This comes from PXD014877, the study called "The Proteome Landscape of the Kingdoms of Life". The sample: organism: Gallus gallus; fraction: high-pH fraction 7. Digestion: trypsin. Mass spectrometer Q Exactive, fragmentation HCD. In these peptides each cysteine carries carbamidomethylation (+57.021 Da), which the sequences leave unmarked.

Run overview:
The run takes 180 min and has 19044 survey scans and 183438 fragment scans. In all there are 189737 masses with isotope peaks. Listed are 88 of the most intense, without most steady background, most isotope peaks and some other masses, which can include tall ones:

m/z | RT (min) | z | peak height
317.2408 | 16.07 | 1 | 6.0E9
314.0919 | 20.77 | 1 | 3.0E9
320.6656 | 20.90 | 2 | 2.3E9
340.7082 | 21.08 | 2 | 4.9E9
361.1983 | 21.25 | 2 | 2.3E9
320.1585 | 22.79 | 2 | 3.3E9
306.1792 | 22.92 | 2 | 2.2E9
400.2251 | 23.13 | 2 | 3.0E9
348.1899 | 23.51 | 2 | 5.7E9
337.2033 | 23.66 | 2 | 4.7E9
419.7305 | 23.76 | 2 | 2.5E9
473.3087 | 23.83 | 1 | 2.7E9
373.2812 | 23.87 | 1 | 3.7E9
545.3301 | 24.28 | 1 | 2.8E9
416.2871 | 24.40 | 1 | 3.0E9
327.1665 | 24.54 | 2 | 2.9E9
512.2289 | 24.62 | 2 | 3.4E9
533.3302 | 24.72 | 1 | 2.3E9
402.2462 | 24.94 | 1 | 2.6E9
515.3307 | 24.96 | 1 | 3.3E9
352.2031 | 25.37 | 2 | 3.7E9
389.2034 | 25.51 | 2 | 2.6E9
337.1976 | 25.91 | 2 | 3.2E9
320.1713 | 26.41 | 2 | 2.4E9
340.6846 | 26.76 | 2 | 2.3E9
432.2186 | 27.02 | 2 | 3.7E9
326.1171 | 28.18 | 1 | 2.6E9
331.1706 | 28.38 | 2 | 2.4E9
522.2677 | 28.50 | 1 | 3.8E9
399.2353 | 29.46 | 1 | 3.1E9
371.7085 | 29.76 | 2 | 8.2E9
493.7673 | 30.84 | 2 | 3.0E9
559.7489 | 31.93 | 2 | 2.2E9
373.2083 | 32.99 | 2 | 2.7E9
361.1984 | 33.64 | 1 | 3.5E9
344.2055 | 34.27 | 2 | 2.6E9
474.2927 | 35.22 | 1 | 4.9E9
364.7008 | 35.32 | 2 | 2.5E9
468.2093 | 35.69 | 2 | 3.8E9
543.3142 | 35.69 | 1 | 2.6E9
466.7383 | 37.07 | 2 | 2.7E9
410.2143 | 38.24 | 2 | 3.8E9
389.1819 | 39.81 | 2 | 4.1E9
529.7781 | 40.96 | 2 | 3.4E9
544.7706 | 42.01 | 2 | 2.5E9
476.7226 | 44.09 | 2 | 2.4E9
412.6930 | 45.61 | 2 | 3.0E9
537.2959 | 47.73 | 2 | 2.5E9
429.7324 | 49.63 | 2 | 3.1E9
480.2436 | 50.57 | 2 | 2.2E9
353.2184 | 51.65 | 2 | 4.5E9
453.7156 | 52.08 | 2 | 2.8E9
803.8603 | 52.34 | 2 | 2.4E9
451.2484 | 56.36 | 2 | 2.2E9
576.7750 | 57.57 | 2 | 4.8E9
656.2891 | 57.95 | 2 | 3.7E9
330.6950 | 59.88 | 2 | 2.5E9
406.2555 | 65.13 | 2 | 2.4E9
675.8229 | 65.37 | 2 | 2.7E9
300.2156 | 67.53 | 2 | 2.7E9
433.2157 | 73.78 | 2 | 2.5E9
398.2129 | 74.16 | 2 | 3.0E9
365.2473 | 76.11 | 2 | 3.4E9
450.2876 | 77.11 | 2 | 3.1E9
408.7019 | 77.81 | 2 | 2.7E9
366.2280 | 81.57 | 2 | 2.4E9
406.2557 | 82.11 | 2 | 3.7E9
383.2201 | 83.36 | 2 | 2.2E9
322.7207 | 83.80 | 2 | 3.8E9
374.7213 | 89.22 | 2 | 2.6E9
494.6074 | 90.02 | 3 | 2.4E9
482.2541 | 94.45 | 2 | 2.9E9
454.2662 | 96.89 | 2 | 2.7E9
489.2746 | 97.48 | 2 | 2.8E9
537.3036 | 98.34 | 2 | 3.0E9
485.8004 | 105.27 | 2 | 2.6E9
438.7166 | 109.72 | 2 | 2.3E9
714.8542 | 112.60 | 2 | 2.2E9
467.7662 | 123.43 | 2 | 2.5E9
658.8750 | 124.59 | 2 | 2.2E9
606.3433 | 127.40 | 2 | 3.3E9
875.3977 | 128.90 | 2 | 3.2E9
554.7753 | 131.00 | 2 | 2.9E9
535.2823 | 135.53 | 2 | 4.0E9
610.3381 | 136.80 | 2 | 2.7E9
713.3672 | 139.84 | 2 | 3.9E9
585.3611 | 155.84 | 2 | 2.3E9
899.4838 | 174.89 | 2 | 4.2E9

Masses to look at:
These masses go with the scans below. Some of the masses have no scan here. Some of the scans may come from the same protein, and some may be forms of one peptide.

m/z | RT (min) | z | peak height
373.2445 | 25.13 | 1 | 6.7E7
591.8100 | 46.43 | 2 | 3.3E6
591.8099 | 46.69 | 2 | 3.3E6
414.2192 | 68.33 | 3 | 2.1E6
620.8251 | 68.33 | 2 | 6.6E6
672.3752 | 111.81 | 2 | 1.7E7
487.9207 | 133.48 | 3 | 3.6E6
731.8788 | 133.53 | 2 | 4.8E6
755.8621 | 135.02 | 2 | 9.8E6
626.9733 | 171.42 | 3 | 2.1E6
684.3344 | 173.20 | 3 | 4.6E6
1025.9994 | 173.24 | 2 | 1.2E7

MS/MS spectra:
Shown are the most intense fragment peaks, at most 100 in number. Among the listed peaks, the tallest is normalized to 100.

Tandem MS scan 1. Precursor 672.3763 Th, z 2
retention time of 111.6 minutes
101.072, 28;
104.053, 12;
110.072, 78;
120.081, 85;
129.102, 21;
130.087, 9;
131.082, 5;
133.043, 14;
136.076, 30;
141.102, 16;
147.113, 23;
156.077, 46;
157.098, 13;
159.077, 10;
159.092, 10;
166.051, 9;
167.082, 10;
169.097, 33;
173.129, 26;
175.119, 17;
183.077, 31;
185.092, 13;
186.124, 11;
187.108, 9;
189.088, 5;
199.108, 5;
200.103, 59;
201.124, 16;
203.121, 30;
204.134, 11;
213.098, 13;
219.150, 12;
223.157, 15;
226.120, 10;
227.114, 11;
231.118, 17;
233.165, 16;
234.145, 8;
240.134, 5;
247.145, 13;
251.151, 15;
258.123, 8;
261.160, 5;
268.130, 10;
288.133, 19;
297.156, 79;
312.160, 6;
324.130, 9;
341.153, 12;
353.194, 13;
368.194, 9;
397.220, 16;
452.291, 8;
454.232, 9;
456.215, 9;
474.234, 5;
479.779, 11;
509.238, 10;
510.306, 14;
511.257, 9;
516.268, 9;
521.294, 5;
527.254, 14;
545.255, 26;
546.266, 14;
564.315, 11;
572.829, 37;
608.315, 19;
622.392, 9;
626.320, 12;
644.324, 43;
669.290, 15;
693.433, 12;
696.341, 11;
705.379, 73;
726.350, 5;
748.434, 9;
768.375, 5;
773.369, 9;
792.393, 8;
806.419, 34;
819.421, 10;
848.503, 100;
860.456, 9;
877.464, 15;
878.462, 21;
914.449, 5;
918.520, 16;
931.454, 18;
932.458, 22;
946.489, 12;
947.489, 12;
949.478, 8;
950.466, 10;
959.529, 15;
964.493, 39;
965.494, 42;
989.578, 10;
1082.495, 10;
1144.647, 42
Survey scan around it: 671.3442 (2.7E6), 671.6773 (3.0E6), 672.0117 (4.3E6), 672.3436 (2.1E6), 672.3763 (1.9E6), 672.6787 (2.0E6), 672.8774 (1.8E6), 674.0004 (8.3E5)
Peptide matches:
  AQPAQPQLLGLAH - 0.99
Source protein: Cytosolic endo-beta-N-acetylglucosaminidase (ENGASE, P0C7A1)
Peak annotations: y8 (848.50), b3 (297.16), H immonium (110.07), b2 (200.10), y1 (156.08), y11 (1144.65), y11++ (572.83), b2-NH3 (183.08), Q immonium (101.07), y4 (397.22), y9-NH3 (959.53), y5 (510.31), y11-NH3++ (564.32), y2 (227.11), b4 (368.19), int PQLLGL (622.39), int PQLL (452.29)

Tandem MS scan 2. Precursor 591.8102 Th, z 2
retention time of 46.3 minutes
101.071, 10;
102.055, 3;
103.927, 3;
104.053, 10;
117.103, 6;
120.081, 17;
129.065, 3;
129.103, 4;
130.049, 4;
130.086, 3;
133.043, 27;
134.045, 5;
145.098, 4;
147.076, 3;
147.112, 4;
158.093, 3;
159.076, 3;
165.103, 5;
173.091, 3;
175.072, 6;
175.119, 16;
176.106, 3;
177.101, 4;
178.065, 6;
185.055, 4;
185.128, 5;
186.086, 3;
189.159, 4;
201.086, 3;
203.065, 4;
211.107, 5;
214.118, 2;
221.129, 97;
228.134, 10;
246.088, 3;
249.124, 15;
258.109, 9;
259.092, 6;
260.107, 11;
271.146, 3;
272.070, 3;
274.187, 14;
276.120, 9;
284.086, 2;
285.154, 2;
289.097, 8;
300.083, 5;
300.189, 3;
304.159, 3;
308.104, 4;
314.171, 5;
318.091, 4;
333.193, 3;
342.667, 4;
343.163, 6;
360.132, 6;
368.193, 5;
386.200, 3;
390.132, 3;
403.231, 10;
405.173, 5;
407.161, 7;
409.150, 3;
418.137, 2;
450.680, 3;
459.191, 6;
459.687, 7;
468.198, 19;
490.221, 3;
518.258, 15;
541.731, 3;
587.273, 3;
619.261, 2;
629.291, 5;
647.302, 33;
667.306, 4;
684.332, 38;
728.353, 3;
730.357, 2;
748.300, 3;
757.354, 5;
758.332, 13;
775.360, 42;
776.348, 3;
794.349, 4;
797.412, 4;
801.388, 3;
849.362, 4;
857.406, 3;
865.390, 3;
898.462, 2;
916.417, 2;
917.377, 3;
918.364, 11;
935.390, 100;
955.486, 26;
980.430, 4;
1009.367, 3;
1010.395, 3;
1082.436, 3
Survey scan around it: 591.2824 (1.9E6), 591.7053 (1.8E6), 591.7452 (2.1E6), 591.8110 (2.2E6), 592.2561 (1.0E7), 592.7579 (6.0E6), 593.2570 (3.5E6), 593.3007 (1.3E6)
Peptide matches:
  VQGTIPPGEER - 0.99
Source protein: Cytosolic endo-beta-N-acetylglucosaminidase (ENGASE, P0C7A1)
Peak annotations: y6 (684.33), y9 (955.49), y1 (175.12), b2 (228.13), Q immonium (101.07), b4-H2O (368.19), b2-NH3 (211.11), y7 (797.41), y6++ (342.67), y6-NH3 (667.31), b4 (386.20), y4 (490.22), y2 (304.16), E immonium (102.06), y5 (587.27), y1-NH3 (158.09), b3 (285.15), y8 (898.46)

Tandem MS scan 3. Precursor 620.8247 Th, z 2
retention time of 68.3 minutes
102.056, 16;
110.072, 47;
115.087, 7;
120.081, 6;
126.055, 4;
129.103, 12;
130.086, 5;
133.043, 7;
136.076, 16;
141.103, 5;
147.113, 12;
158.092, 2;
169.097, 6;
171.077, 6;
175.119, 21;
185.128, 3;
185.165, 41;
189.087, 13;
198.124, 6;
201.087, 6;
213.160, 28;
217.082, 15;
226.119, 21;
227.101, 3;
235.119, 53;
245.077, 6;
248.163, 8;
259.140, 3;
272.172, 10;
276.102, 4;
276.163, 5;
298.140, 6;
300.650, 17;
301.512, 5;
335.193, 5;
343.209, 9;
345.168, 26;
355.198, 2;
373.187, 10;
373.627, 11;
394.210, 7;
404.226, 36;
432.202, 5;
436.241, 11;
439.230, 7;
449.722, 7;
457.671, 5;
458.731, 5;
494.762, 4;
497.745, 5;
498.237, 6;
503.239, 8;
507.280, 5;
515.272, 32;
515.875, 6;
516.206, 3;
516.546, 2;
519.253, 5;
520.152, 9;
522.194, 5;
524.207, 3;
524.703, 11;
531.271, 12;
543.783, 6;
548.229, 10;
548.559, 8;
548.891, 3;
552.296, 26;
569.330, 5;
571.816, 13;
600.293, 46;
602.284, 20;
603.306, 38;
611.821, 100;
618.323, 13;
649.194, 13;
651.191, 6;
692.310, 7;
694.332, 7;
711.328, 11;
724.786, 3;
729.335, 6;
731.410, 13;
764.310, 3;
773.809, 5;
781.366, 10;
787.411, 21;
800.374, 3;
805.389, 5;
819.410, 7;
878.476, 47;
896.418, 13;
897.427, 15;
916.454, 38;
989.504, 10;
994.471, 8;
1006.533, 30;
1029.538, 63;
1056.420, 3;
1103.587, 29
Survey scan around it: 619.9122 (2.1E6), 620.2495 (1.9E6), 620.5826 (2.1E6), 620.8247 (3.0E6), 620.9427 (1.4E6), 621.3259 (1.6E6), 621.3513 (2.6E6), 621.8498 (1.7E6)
Peptide matches:
  HPQFIVDGATR - 0.99
Source protein: Calpain-1 catalytic subunit (O42133)
Peak annotations: prec-H2O++ (611.82), b2 (235.12), H immonium (110.07), y8 (878.48), y4 (404.23), y9 (1006.53), y10 (1103.59), y10++ (552.30), b3-H2O (345.17), y1 (175.12), y6 (618.32), y7 (731.41), y9-NH3 (989.50), int PQF (373.19), b7-H2O (819.41), F immonium (120.08), y10-NH3++ (543.78), y5 (519.25), y9-H2O++ (494.76), y2-NH3 (259.14), y1-NH3 (158.09)

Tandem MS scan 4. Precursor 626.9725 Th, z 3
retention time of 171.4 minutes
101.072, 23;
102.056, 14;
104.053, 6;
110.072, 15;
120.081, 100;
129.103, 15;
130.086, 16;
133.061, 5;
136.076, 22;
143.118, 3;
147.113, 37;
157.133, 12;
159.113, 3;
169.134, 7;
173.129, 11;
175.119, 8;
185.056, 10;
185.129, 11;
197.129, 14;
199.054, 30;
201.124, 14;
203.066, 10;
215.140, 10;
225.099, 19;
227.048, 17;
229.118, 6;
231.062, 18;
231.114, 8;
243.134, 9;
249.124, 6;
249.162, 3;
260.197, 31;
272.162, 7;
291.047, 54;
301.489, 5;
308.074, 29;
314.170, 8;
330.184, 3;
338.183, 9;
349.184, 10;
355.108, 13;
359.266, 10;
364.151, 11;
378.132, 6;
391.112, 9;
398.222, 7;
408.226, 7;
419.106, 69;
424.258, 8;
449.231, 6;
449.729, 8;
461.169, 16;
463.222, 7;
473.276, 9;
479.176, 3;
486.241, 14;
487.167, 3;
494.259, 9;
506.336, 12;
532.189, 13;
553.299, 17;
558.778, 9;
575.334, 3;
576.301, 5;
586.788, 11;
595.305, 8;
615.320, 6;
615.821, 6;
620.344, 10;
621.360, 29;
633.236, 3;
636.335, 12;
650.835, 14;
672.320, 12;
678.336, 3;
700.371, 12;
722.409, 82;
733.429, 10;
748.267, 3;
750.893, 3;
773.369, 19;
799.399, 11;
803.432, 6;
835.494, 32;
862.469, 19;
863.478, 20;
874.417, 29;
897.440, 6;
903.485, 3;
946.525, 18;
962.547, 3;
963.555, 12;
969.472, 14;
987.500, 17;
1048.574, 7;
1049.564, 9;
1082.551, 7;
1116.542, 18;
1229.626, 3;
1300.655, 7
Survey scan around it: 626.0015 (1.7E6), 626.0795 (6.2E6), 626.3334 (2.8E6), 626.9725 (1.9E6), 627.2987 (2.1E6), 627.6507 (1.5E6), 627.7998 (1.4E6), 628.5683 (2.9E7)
Peptide matches:
  DDFTVALELTTWHSSR at M+1 - 0.99
Source protein: Cytosolic endo-beta-N-acetylglucosaminidase (ENGASE, P0C7A1)
Peak annotations: F immonium (120.08), y7 (874.42), y6 (773.37), b2 (231.06), y9 (1116.54), y8 (987.50), b4-H2O (461.17), H immonium (110.07), E immonium (102.06), y4 (486.24), y11++ (650.84), y5 (672.32), y12++ (700.37), int DFT (364.15), a2 (203.07), y3 (349.18), y9++ (558.78), y8++ (494.26), y1 (175.12), int ALE (314.17), int DFTV (463.22), y11 (1300.66), int TVA (272.16), y10++ isotope (615.82), y10++ (615.32), b3 (378.13), y13++ (750.89), b4 (479.18), y10 (1229.63)

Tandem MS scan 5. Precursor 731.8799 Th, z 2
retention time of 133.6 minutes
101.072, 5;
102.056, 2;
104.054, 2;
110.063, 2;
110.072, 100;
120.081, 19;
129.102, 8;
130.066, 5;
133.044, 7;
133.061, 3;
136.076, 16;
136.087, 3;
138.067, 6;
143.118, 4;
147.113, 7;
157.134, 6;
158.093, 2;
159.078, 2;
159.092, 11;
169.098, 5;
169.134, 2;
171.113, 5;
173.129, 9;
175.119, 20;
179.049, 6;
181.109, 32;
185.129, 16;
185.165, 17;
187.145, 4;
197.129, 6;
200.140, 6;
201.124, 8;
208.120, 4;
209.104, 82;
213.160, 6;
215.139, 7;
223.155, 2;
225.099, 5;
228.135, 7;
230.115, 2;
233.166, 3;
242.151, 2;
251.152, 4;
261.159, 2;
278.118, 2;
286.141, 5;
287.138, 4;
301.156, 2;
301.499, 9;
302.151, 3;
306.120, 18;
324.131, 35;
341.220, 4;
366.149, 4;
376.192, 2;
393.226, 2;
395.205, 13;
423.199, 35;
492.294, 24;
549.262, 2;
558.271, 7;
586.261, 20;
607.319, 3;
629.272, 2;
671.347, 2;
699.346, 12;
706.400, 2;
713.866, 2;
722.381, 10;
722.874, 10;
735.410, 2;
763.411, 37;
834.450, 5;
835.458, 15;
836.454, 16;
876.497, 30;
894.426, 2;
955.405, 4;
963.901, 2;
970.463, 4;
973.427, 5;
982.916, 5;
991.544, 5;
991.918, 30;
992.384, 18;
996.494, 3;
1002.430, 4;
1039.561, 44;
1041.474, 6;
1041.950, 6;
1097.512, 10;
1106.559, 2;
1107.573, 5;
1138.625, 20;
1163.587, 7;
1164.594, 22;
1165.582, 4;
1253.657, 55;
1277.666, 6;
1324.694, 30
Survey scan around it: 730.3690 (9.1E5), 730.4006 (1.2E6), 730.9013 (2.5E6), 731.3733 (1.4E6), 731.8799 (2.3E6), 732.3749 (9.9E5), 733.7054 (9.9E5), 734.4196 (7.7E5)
Peptide matches:
  HADVYIGVDVFAR at M+1 - 0.99
Source protein: Cytosolic endo-beta-N-acetylglucosaminidase (ENGASE, P0C7A1)
Peak annotations: H immonium (110.07), b2 (209.10), y11 (1253.66), y9 (1039.56), y7 (763.41), b3 (324.13), b4 (423.20), a2 (181.11), y8 (876.50), y12 (1324.69), y4 (492.29), y10 (1138.63), y1 (175.12), b5 (586.26), F immonium (120.08), b3-H2O (306.12), Y immonium (136.08), a4 (395.21), b6 (699.35), prec-NH3++ (722.87), prec-H2O++ (722.38), a5 (558.27), int ADV (286.14), int IG (171.11), int IG-CO (143.12), b9 (970.46), y5 (607.32), a6 (671.35), y3 (393.23), y1-NH3 (158.09)

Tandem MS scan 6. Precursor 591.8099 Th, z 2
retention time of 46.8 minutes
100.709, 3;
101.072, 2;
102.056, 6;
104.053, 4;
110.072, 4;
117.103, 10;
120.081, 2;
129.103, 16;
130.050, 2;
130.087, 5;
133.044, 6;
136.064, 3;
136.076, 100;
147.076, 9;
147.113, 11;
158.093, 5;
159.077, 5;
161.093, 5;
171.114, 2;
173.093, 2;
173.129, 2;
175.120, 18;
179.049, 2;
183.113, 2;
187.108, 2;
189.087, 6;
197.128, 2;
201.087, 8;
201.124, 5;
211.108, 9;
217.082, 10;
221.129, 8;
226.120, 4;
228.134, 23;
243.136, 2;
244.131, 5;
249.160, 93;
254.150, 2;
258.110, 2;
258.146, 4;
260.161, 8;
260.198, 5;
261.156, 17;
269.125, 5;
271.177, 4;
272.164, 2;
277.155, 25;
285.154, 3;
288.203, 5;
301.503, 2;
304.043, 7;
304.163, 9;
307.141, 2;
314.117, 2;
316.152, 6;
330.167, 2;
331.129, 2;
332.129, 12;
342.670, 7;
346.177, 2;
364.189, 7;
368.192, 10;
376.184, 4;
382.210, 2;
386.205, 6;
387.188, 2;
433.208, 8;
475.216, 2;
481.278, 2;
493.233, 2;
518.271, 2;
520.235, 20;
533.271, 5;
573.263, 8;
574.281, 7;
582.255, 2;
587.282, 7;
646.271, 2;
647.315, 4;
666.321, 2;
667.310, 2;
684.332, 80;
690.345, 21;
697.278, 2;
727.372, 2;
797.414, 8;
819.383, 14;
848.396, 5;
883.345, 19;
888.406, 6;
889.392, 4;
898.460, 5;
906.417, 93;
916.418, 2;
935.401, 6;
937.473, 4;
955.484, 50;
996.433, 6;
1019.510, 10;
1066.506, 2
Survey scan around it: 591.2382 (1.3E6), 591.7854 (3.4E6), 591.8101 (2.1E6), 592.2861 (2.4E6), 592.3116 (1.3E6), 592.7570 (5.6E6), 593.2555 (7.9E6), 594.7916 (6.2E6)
The same precursor as scan 2. The peaks in common include that scan's y1, y2, y5, y6, y6++, y7, y8 and y9.
Peptide matches:
  VQGTIPPGEER - 0.99
Source protein: Cytosolic endo-beta-N-acetylglucosaminidase (ENGASE, P0C7A1)
Peak annotations: y6 (684.33), y9 (955.48), b2 (228.13), y1 (175.12), b4-H2O (368.19), y2 (304.16), b2-NH3 (211.11), y3 (433.21), y7 (797.41), y6++ (342.67), y5 (587.28), E immonium (102.06), b4 (386.21), y1-NH3 (158.09), y8 (898.46), y10-H2O++ (533.27), y9-H2O (937.47), b3 (285.15), y6-NH3 (667.31), Q immonium (101.07), b5-H2O (481.28), y6-H2O (666.32), y10-NH3 (1066.51)
Apparently also in the isolation window: YLSEVASGDNK, 2+, precursor 591.78. Ions: y1 (147.11), y2 (261.16), b2 (277.16), b3 (364.19), y3 (376.18), b4 (493.23), y5 (520.24), y7 (690.35), y8 (819.38), y9 (906.42)

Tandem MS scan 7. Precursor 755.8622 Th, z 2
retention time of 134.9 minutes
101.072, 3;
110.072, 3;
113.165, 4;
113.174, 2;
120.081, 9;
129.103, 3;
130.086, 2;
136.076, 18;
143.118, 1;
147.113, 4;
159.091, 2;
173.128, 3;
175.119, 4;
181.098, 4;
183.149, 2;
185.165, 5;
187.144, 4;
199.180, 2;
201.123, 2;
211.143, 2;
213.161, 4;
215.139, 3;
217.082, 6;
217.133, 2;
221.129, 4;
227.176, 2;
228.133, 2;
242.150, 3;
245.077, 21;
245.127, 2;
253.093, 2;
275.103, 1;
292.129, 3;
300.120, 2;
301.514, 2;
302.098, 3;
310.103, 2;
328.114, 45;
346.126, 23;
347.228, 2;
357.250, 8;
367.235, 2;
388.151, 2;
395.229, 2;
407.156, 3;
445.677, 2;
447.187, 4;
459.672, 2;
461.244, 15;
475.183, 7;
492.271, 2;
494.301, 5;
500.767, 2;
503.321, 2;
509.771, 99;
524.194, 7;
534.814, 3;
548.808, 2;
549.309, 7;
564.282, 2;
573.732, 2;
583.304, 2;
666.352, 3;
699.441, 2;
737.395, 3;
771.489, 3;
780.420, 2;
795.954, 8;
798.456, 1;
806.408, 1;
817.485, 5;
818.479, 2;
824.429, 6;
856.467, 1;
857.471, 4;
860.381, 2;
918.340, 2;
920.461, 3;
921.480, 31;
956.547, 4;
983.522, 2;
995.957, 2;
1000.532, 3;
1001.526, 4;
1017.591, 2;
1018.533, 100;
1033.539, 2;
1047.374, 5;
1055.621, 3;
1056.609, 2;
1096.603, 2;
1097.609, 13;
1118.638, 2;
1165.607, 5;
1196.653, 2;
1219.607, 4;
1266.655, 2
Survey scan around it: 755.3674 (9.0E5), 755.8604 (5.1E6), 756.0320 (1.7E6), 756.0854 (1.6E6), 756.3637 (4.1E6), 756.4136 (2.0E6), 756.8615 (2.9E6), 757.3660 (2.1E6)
Peptide matches:
  DETFPPSASSLGFR - 0.99
Source protein: Calpain-1 catalytic subunit (O42133)
Peak annotations: y10 (1018.53), y10++ (509.77), b3-H2O (328.11), y9 (921.48), b3 (346.13), b2 (245.08), y9++ (461.24), F immonium (120.08), b4-H2O (475.18), a2 (217.08), y8 (824.43), y11 (1165.61), y10-H2O isotope (1001.53), y1 (175.12), y10-H2O (1000.53), y6 (666.35), int SL-CO (173.13), y7 (737.40), int SL (201.12), int FP-CO (217.13), y12 (1266.66), y10-H2O++ (500.77), int FP (245.13), y11++ (583.30)

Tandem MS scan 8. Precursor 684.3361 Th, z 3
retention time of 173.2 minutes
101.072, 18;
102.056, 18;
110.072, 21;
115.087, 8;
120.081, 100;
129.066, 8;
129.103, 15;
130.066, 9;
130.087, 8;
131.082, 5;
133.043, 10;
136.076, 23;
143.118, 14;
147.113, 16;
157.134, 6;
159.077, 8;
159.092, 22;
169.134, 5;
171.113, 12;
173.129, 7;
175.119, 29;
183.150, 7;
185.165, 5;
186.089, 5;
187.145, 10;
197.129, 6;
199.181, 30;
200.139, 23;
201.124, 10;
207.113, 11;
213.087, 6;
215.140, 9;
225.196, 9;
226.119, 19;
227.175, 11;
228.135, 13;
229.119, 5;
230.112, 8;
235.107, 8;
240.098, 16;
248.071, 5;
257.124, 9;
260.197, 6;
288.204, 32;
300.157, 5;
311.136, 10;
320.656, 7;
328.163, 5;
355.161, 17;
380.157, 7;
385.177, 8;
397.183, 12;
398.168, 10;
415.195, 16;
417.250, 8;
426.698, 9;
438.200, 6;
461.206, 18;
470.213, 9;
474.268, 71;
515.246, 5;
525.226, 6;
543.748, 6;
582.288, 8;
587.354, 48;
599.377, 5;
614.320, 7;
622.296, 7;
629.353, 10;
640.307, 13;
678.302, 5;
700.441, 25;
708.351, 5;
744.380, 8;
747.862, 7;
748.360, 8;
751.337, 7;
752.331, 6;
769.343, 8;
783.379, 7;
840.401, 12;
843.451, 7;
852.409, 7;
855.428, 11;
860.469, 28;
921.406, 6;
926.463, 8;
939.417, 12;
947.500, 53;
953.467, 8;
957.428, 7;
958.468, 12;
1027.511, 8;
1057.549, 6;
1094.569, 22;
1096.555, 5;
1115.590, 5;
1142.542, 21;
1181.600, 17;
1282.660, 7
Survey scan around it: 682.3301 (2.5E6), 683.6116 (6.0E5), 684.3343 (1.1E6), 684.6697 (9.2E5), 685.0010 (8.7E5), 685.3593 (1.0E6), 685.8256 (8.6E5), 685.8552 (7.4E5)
Peptide matches:
  QQASPQETSFSCLLGELR - 0.99
Source protein: Cytosolic endo-beta-N-acetylglucosaminidase (ENGASE, P0C7A1)
Peak annotations: F immonium (120.08), y4 (474.27), y8 (947.50), y5 (587.35), y2 (288.20), int LL-CO (199.18), y1 (175.12), y7 (860.47), y6 (700.44), y9 (1094.57), int PQ (226.12), E immonium (102.06), a1 (101.07), y10 (1181.60), int PQE (355.16), b4 (415.20), b2-NH3 (240.10), int LG-CO (143.12), b6 (640.31), b4-H2O (397.18), int LG (171.11), b9-H2O (939.42), int LL (227.18), int SF-CO (207.11), b3-NH3 (311.14), C(cam) immonium (133.04), b4-NH3 (398.17), b2 (257.12), int SF (235.11), int AS (159.08), b7 (769.34), y3 (417.25), b6-H2O (622.30), b7-H2O (751.34), b9 (957.43), y11 (1282.66), b7-NH3 (752.33), int SC (248.07), int LGE (300.16), int AS-CO (131.08), b3 (328.16)

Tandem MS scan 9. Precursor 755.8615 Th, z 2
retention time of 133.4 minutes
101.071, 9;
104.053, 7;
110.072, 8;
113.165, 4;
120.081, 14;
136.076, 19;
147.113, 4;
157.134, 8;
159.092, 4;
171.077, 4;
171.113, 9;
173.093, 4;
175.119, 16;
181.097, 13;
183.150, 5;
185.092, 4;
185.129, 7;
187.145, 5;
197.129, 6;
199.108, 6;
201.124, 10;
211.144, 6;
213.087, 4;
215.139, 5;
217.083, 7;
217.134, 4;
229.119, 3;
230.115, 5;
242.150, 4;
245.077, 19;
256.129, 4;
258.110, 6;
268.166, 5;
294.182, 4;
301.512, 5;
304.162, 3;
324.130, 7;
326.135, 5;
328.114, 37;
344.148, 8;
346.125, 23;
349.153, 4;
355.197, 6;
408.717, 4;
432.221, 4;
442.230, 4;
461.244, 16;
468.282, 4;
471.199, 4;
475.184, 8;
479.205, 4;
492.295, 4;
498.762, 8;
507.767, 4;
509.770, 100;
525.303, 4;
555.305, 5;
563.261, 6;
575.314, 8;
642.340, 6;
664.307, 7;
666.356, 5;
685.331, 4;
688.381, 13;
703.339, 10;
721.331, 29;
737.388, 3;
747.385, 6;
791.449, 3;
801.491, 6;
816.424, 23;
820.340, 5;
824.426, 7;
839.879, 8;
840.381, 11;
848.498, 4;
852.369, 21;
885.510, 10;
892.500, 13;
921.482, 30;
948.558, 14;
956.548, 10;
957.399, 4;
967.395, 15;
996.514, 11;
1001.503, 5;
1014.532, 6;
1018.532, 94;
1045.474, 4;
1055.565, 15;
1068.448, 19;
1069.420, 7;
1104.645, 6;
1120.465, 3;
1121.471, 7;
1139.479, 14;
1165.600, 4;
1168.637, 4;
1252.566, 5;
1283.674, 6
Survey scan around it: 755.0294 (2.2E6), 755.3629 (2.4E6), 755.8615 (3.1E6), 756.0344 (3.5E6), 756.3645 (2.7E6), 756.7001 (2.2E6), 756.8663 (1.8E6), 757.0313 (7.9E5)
The same precursor as scan 7, but 2 min earlier. Recurring here: scan 7's y6, y7, y8, y9, y9++, y10, y10++ and y11.
Peptide matches:
  DETFPPSASSLGFR - 0.99
Source protein: Calpain-1 catalytic subunit (O42133)
Peak annotations: y10++ (509.77), y10 (1018.53), b3-H2O (328.11), y9 (921.48), b3 (346.13), b2 (245.08), y1 (175.12), y9++ (461.24), F immonium (120.08), b4-H2O (475.18), a2 (217.08), y8 (824.43), y10-NH3 (1001.50), y6 (666.36), y11 (1165.60), int PSA (256.13), y4 (492.30), y7 (737.39)

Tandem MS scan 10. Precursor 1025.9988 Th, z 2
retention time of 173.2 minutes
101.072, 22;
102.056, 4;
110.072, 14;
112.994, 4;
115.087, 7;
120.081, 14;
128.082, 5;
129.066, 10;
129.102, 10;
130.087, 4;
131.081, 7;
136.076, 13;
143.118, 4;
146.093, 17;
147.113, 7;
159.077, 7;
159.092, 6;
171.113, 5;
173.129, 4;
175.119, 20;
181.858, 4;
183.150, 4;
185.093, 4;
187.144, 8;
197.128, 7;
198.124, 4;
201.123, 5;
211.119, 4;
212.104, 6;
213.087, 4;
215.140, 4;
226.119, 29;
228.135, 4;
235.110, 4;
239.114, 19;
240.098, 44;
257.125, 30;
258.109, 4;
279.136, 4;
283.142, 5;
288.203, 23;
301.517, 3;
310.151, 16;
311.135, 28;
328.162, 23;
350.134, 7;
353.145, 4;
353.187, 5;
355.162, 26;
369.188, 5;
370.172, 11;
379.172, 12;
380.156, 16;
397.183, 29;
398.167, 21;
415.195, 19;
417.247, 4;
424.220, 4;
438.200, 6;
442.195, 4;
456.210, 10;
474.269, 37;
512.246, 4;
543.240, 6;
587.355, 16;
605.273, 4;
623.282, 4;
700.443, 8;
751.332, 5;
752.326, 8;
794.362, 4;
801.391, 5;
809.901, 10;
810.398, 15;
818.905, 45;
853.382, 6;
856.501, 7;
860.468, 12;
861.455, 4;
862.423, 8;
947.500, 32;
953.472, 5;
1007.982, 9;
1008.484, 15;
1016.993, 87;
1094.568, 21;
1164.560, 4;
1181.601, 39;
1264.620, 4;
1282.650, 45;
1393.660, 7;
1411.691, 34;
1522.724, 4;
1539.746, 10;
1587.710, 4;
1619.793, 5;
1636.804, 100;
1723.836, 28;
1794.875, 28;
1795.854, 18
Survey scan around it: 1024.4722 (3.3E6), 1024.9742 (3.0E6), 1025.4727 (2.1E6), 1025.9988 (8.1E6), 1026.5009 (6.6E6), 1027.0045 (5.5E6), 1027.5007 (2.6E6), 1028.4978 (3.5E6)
The same neutral mass as scan 8, in a different charge state and at about the same time. Shared peaks include scan 8's y4, y5, y6, y7, y8, y9, y10 and y11.
Peptide matches:
  QQASPQETSFSCLLGELR - 0.99
Source protein: Cytosolic endo-beta-N-acetylglucosaminidase (ENGASE, P0C7A1)
Peak annotations: y14 (1636.80), prec-H2O++ (1016.99), y11 (1282.65), y14++ (818.91), b2-NH3 (240.10), y10 (1181.60), y4 (474.27), y12 (1411.69), y8 (947.50), b2 (257.13), int PQ (226.12), b4-H2O (397.18), y15 (1723.84), y16 (1794.88), b3-NH3 (311.14), int PQE (355.16), b3 (328.16), y2 (288.20), a1 (101.07), b4-NH3 (398.17), y9 (1094.57), y1 (175.12), b4 (415.20), b2-H2O (239.11), b3-H2O (310.15), y5 (587.36), y14-NH3++ (810.40), F immonium (120.08), y7 (860.47), y14-H2O++ (809.90), int PQET (456.21), y13 (1539.75), b7-NH3 (752.33), y6 (700.44), y15++ (862.42), int AS-CO (131.08), int AS (159.08), int PQETS (543.24), b7-H2O (751.33), int LG (171.11), y3 (417.25), b6-NH3 (623.28), int SPQE (442.20), int LG-CO (143.12), y13-NH3 (1522.72), int QE (258.11), b5 (512.25), int PQ-CO (198.12), E immonium (102.06), int SF (235.11), int SP (185.09)

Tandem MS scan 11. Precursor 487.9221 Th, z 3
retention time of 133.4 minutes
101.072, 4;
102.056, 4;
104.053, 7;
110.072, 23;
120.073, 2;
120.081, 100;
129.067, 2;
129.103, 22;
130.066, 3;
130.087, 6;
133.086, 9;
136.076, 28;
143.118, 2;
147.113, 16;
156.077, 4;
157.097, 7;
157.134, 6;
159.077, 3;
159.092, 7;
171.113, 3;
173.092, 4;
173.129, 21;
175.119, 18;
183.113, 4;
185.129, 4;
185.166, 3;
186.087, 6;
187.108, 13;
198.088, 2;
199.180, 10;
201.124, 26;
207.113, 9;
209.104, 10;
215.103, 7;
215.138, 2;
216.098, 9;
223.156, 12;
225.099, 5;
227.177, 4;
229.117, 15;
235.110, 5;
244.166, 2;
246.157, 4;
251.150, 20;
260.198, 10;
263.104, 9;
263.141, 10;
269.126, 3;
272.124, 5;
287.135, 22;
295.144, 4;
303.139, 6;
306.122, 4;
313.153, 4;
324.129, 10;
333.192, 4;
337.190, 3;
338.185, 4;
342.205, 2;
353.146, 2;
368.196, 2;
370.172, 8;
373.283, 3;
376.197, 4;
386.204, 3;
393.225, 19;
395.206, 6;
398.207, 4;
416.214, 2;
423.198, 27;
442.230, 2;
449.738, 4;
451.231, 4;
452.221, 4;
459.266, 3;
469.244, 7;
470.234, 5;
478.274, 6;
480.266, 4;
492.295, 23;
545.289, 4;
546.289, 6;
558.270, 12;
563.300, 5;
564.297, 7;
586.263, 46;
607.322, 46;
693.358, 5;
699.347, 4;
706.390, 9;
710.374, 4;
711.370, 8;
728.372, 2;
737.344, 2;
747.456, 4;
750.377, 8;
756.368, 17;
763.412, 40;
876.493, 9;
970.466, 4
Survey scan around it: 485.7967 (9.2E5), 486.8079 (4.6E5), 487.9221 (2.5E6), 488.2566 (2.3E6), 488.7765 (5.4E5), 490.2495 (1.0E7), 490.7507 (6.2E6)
Peptide matches:
  HADVYIGVDVFAR - 0.99
Source protein: Cytosolic endo-beta-N-acetylglucosaminidase (ENGASE, P0C7A1)
Peak annotations: F immonium (120.08), b5 (586.26), y5 (607.32), y7 (763.41), Y immonium (136.08), b4 (423.20), y4 (492.30), H immonium (110.07), int GV-CO (129.10), y3 (393.23), y1 (175.12), b7 (756.37), int DV-CO (187.11), a5 (558.27), b3 (324.13), int VY (263.14), b2 (209.10), y8 (876.49), y6 (706.39), int DV (215.10), int GV (157.10), a4 (395.21), int GVD (272.12), y3-NH3 (376.20), b6 (699.35), y2 (246.16), b3-H2O (306.12), b9 (970.47), int IG (171.11), int IG-CO (143.12), a7 (728.37)

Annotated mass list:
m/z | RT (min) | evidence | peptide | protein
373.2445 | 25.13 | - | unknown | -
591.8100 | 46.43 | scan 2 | VQGTIPPGEER | ENGASE
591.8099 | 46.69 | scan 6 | VQGTIPPGEER | ENGASE
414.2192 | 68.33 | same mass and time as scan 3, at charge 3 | HPQFIVDGATR | Calpain-1 catalytic subunit (O42133)
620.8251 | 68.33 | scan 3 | HPQFIVDGATR | Calpain-1 catalytic subunit (O42133)
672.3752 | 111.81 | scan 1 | AQPAQPQLLGLAH | ENGASE
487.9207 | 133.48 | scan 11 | HADVYIGVDVFAR | ENGASE
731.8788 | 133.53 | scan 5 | HADVYIGVDVFAR at M+1 | ENGASE
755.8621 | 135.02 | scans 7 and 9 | DETFPPSASSLGFR | Calpain-1 catalytic subunit (O42133)
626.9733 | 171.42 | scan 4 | DDFTVALELTTWHSSR at M+1 | ENGASE
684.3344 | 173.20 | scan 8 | QQASPQETSFSCLLGELR | ENGASE
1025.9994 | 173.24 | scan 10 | QQASPQETSFSCLLGELR | ENGASE

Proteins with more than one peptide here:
- Scans 1, 2, 4, 5, 6, 8, 10 and 11: 5 peptides of Cytosolic endo-beta-N-acetylglucosaminidase (ENGASE, P0C7A1). These scans cover residues 320-332, 459-469, 500-515, 584-601 and 664-676 of its 728 residues.
- Scans 3, 7 and 9: 2 peptides of Calpain-1 catalytic subunit (O42133). These scans cover residues 58-71 and 94-104 of its 715 residues.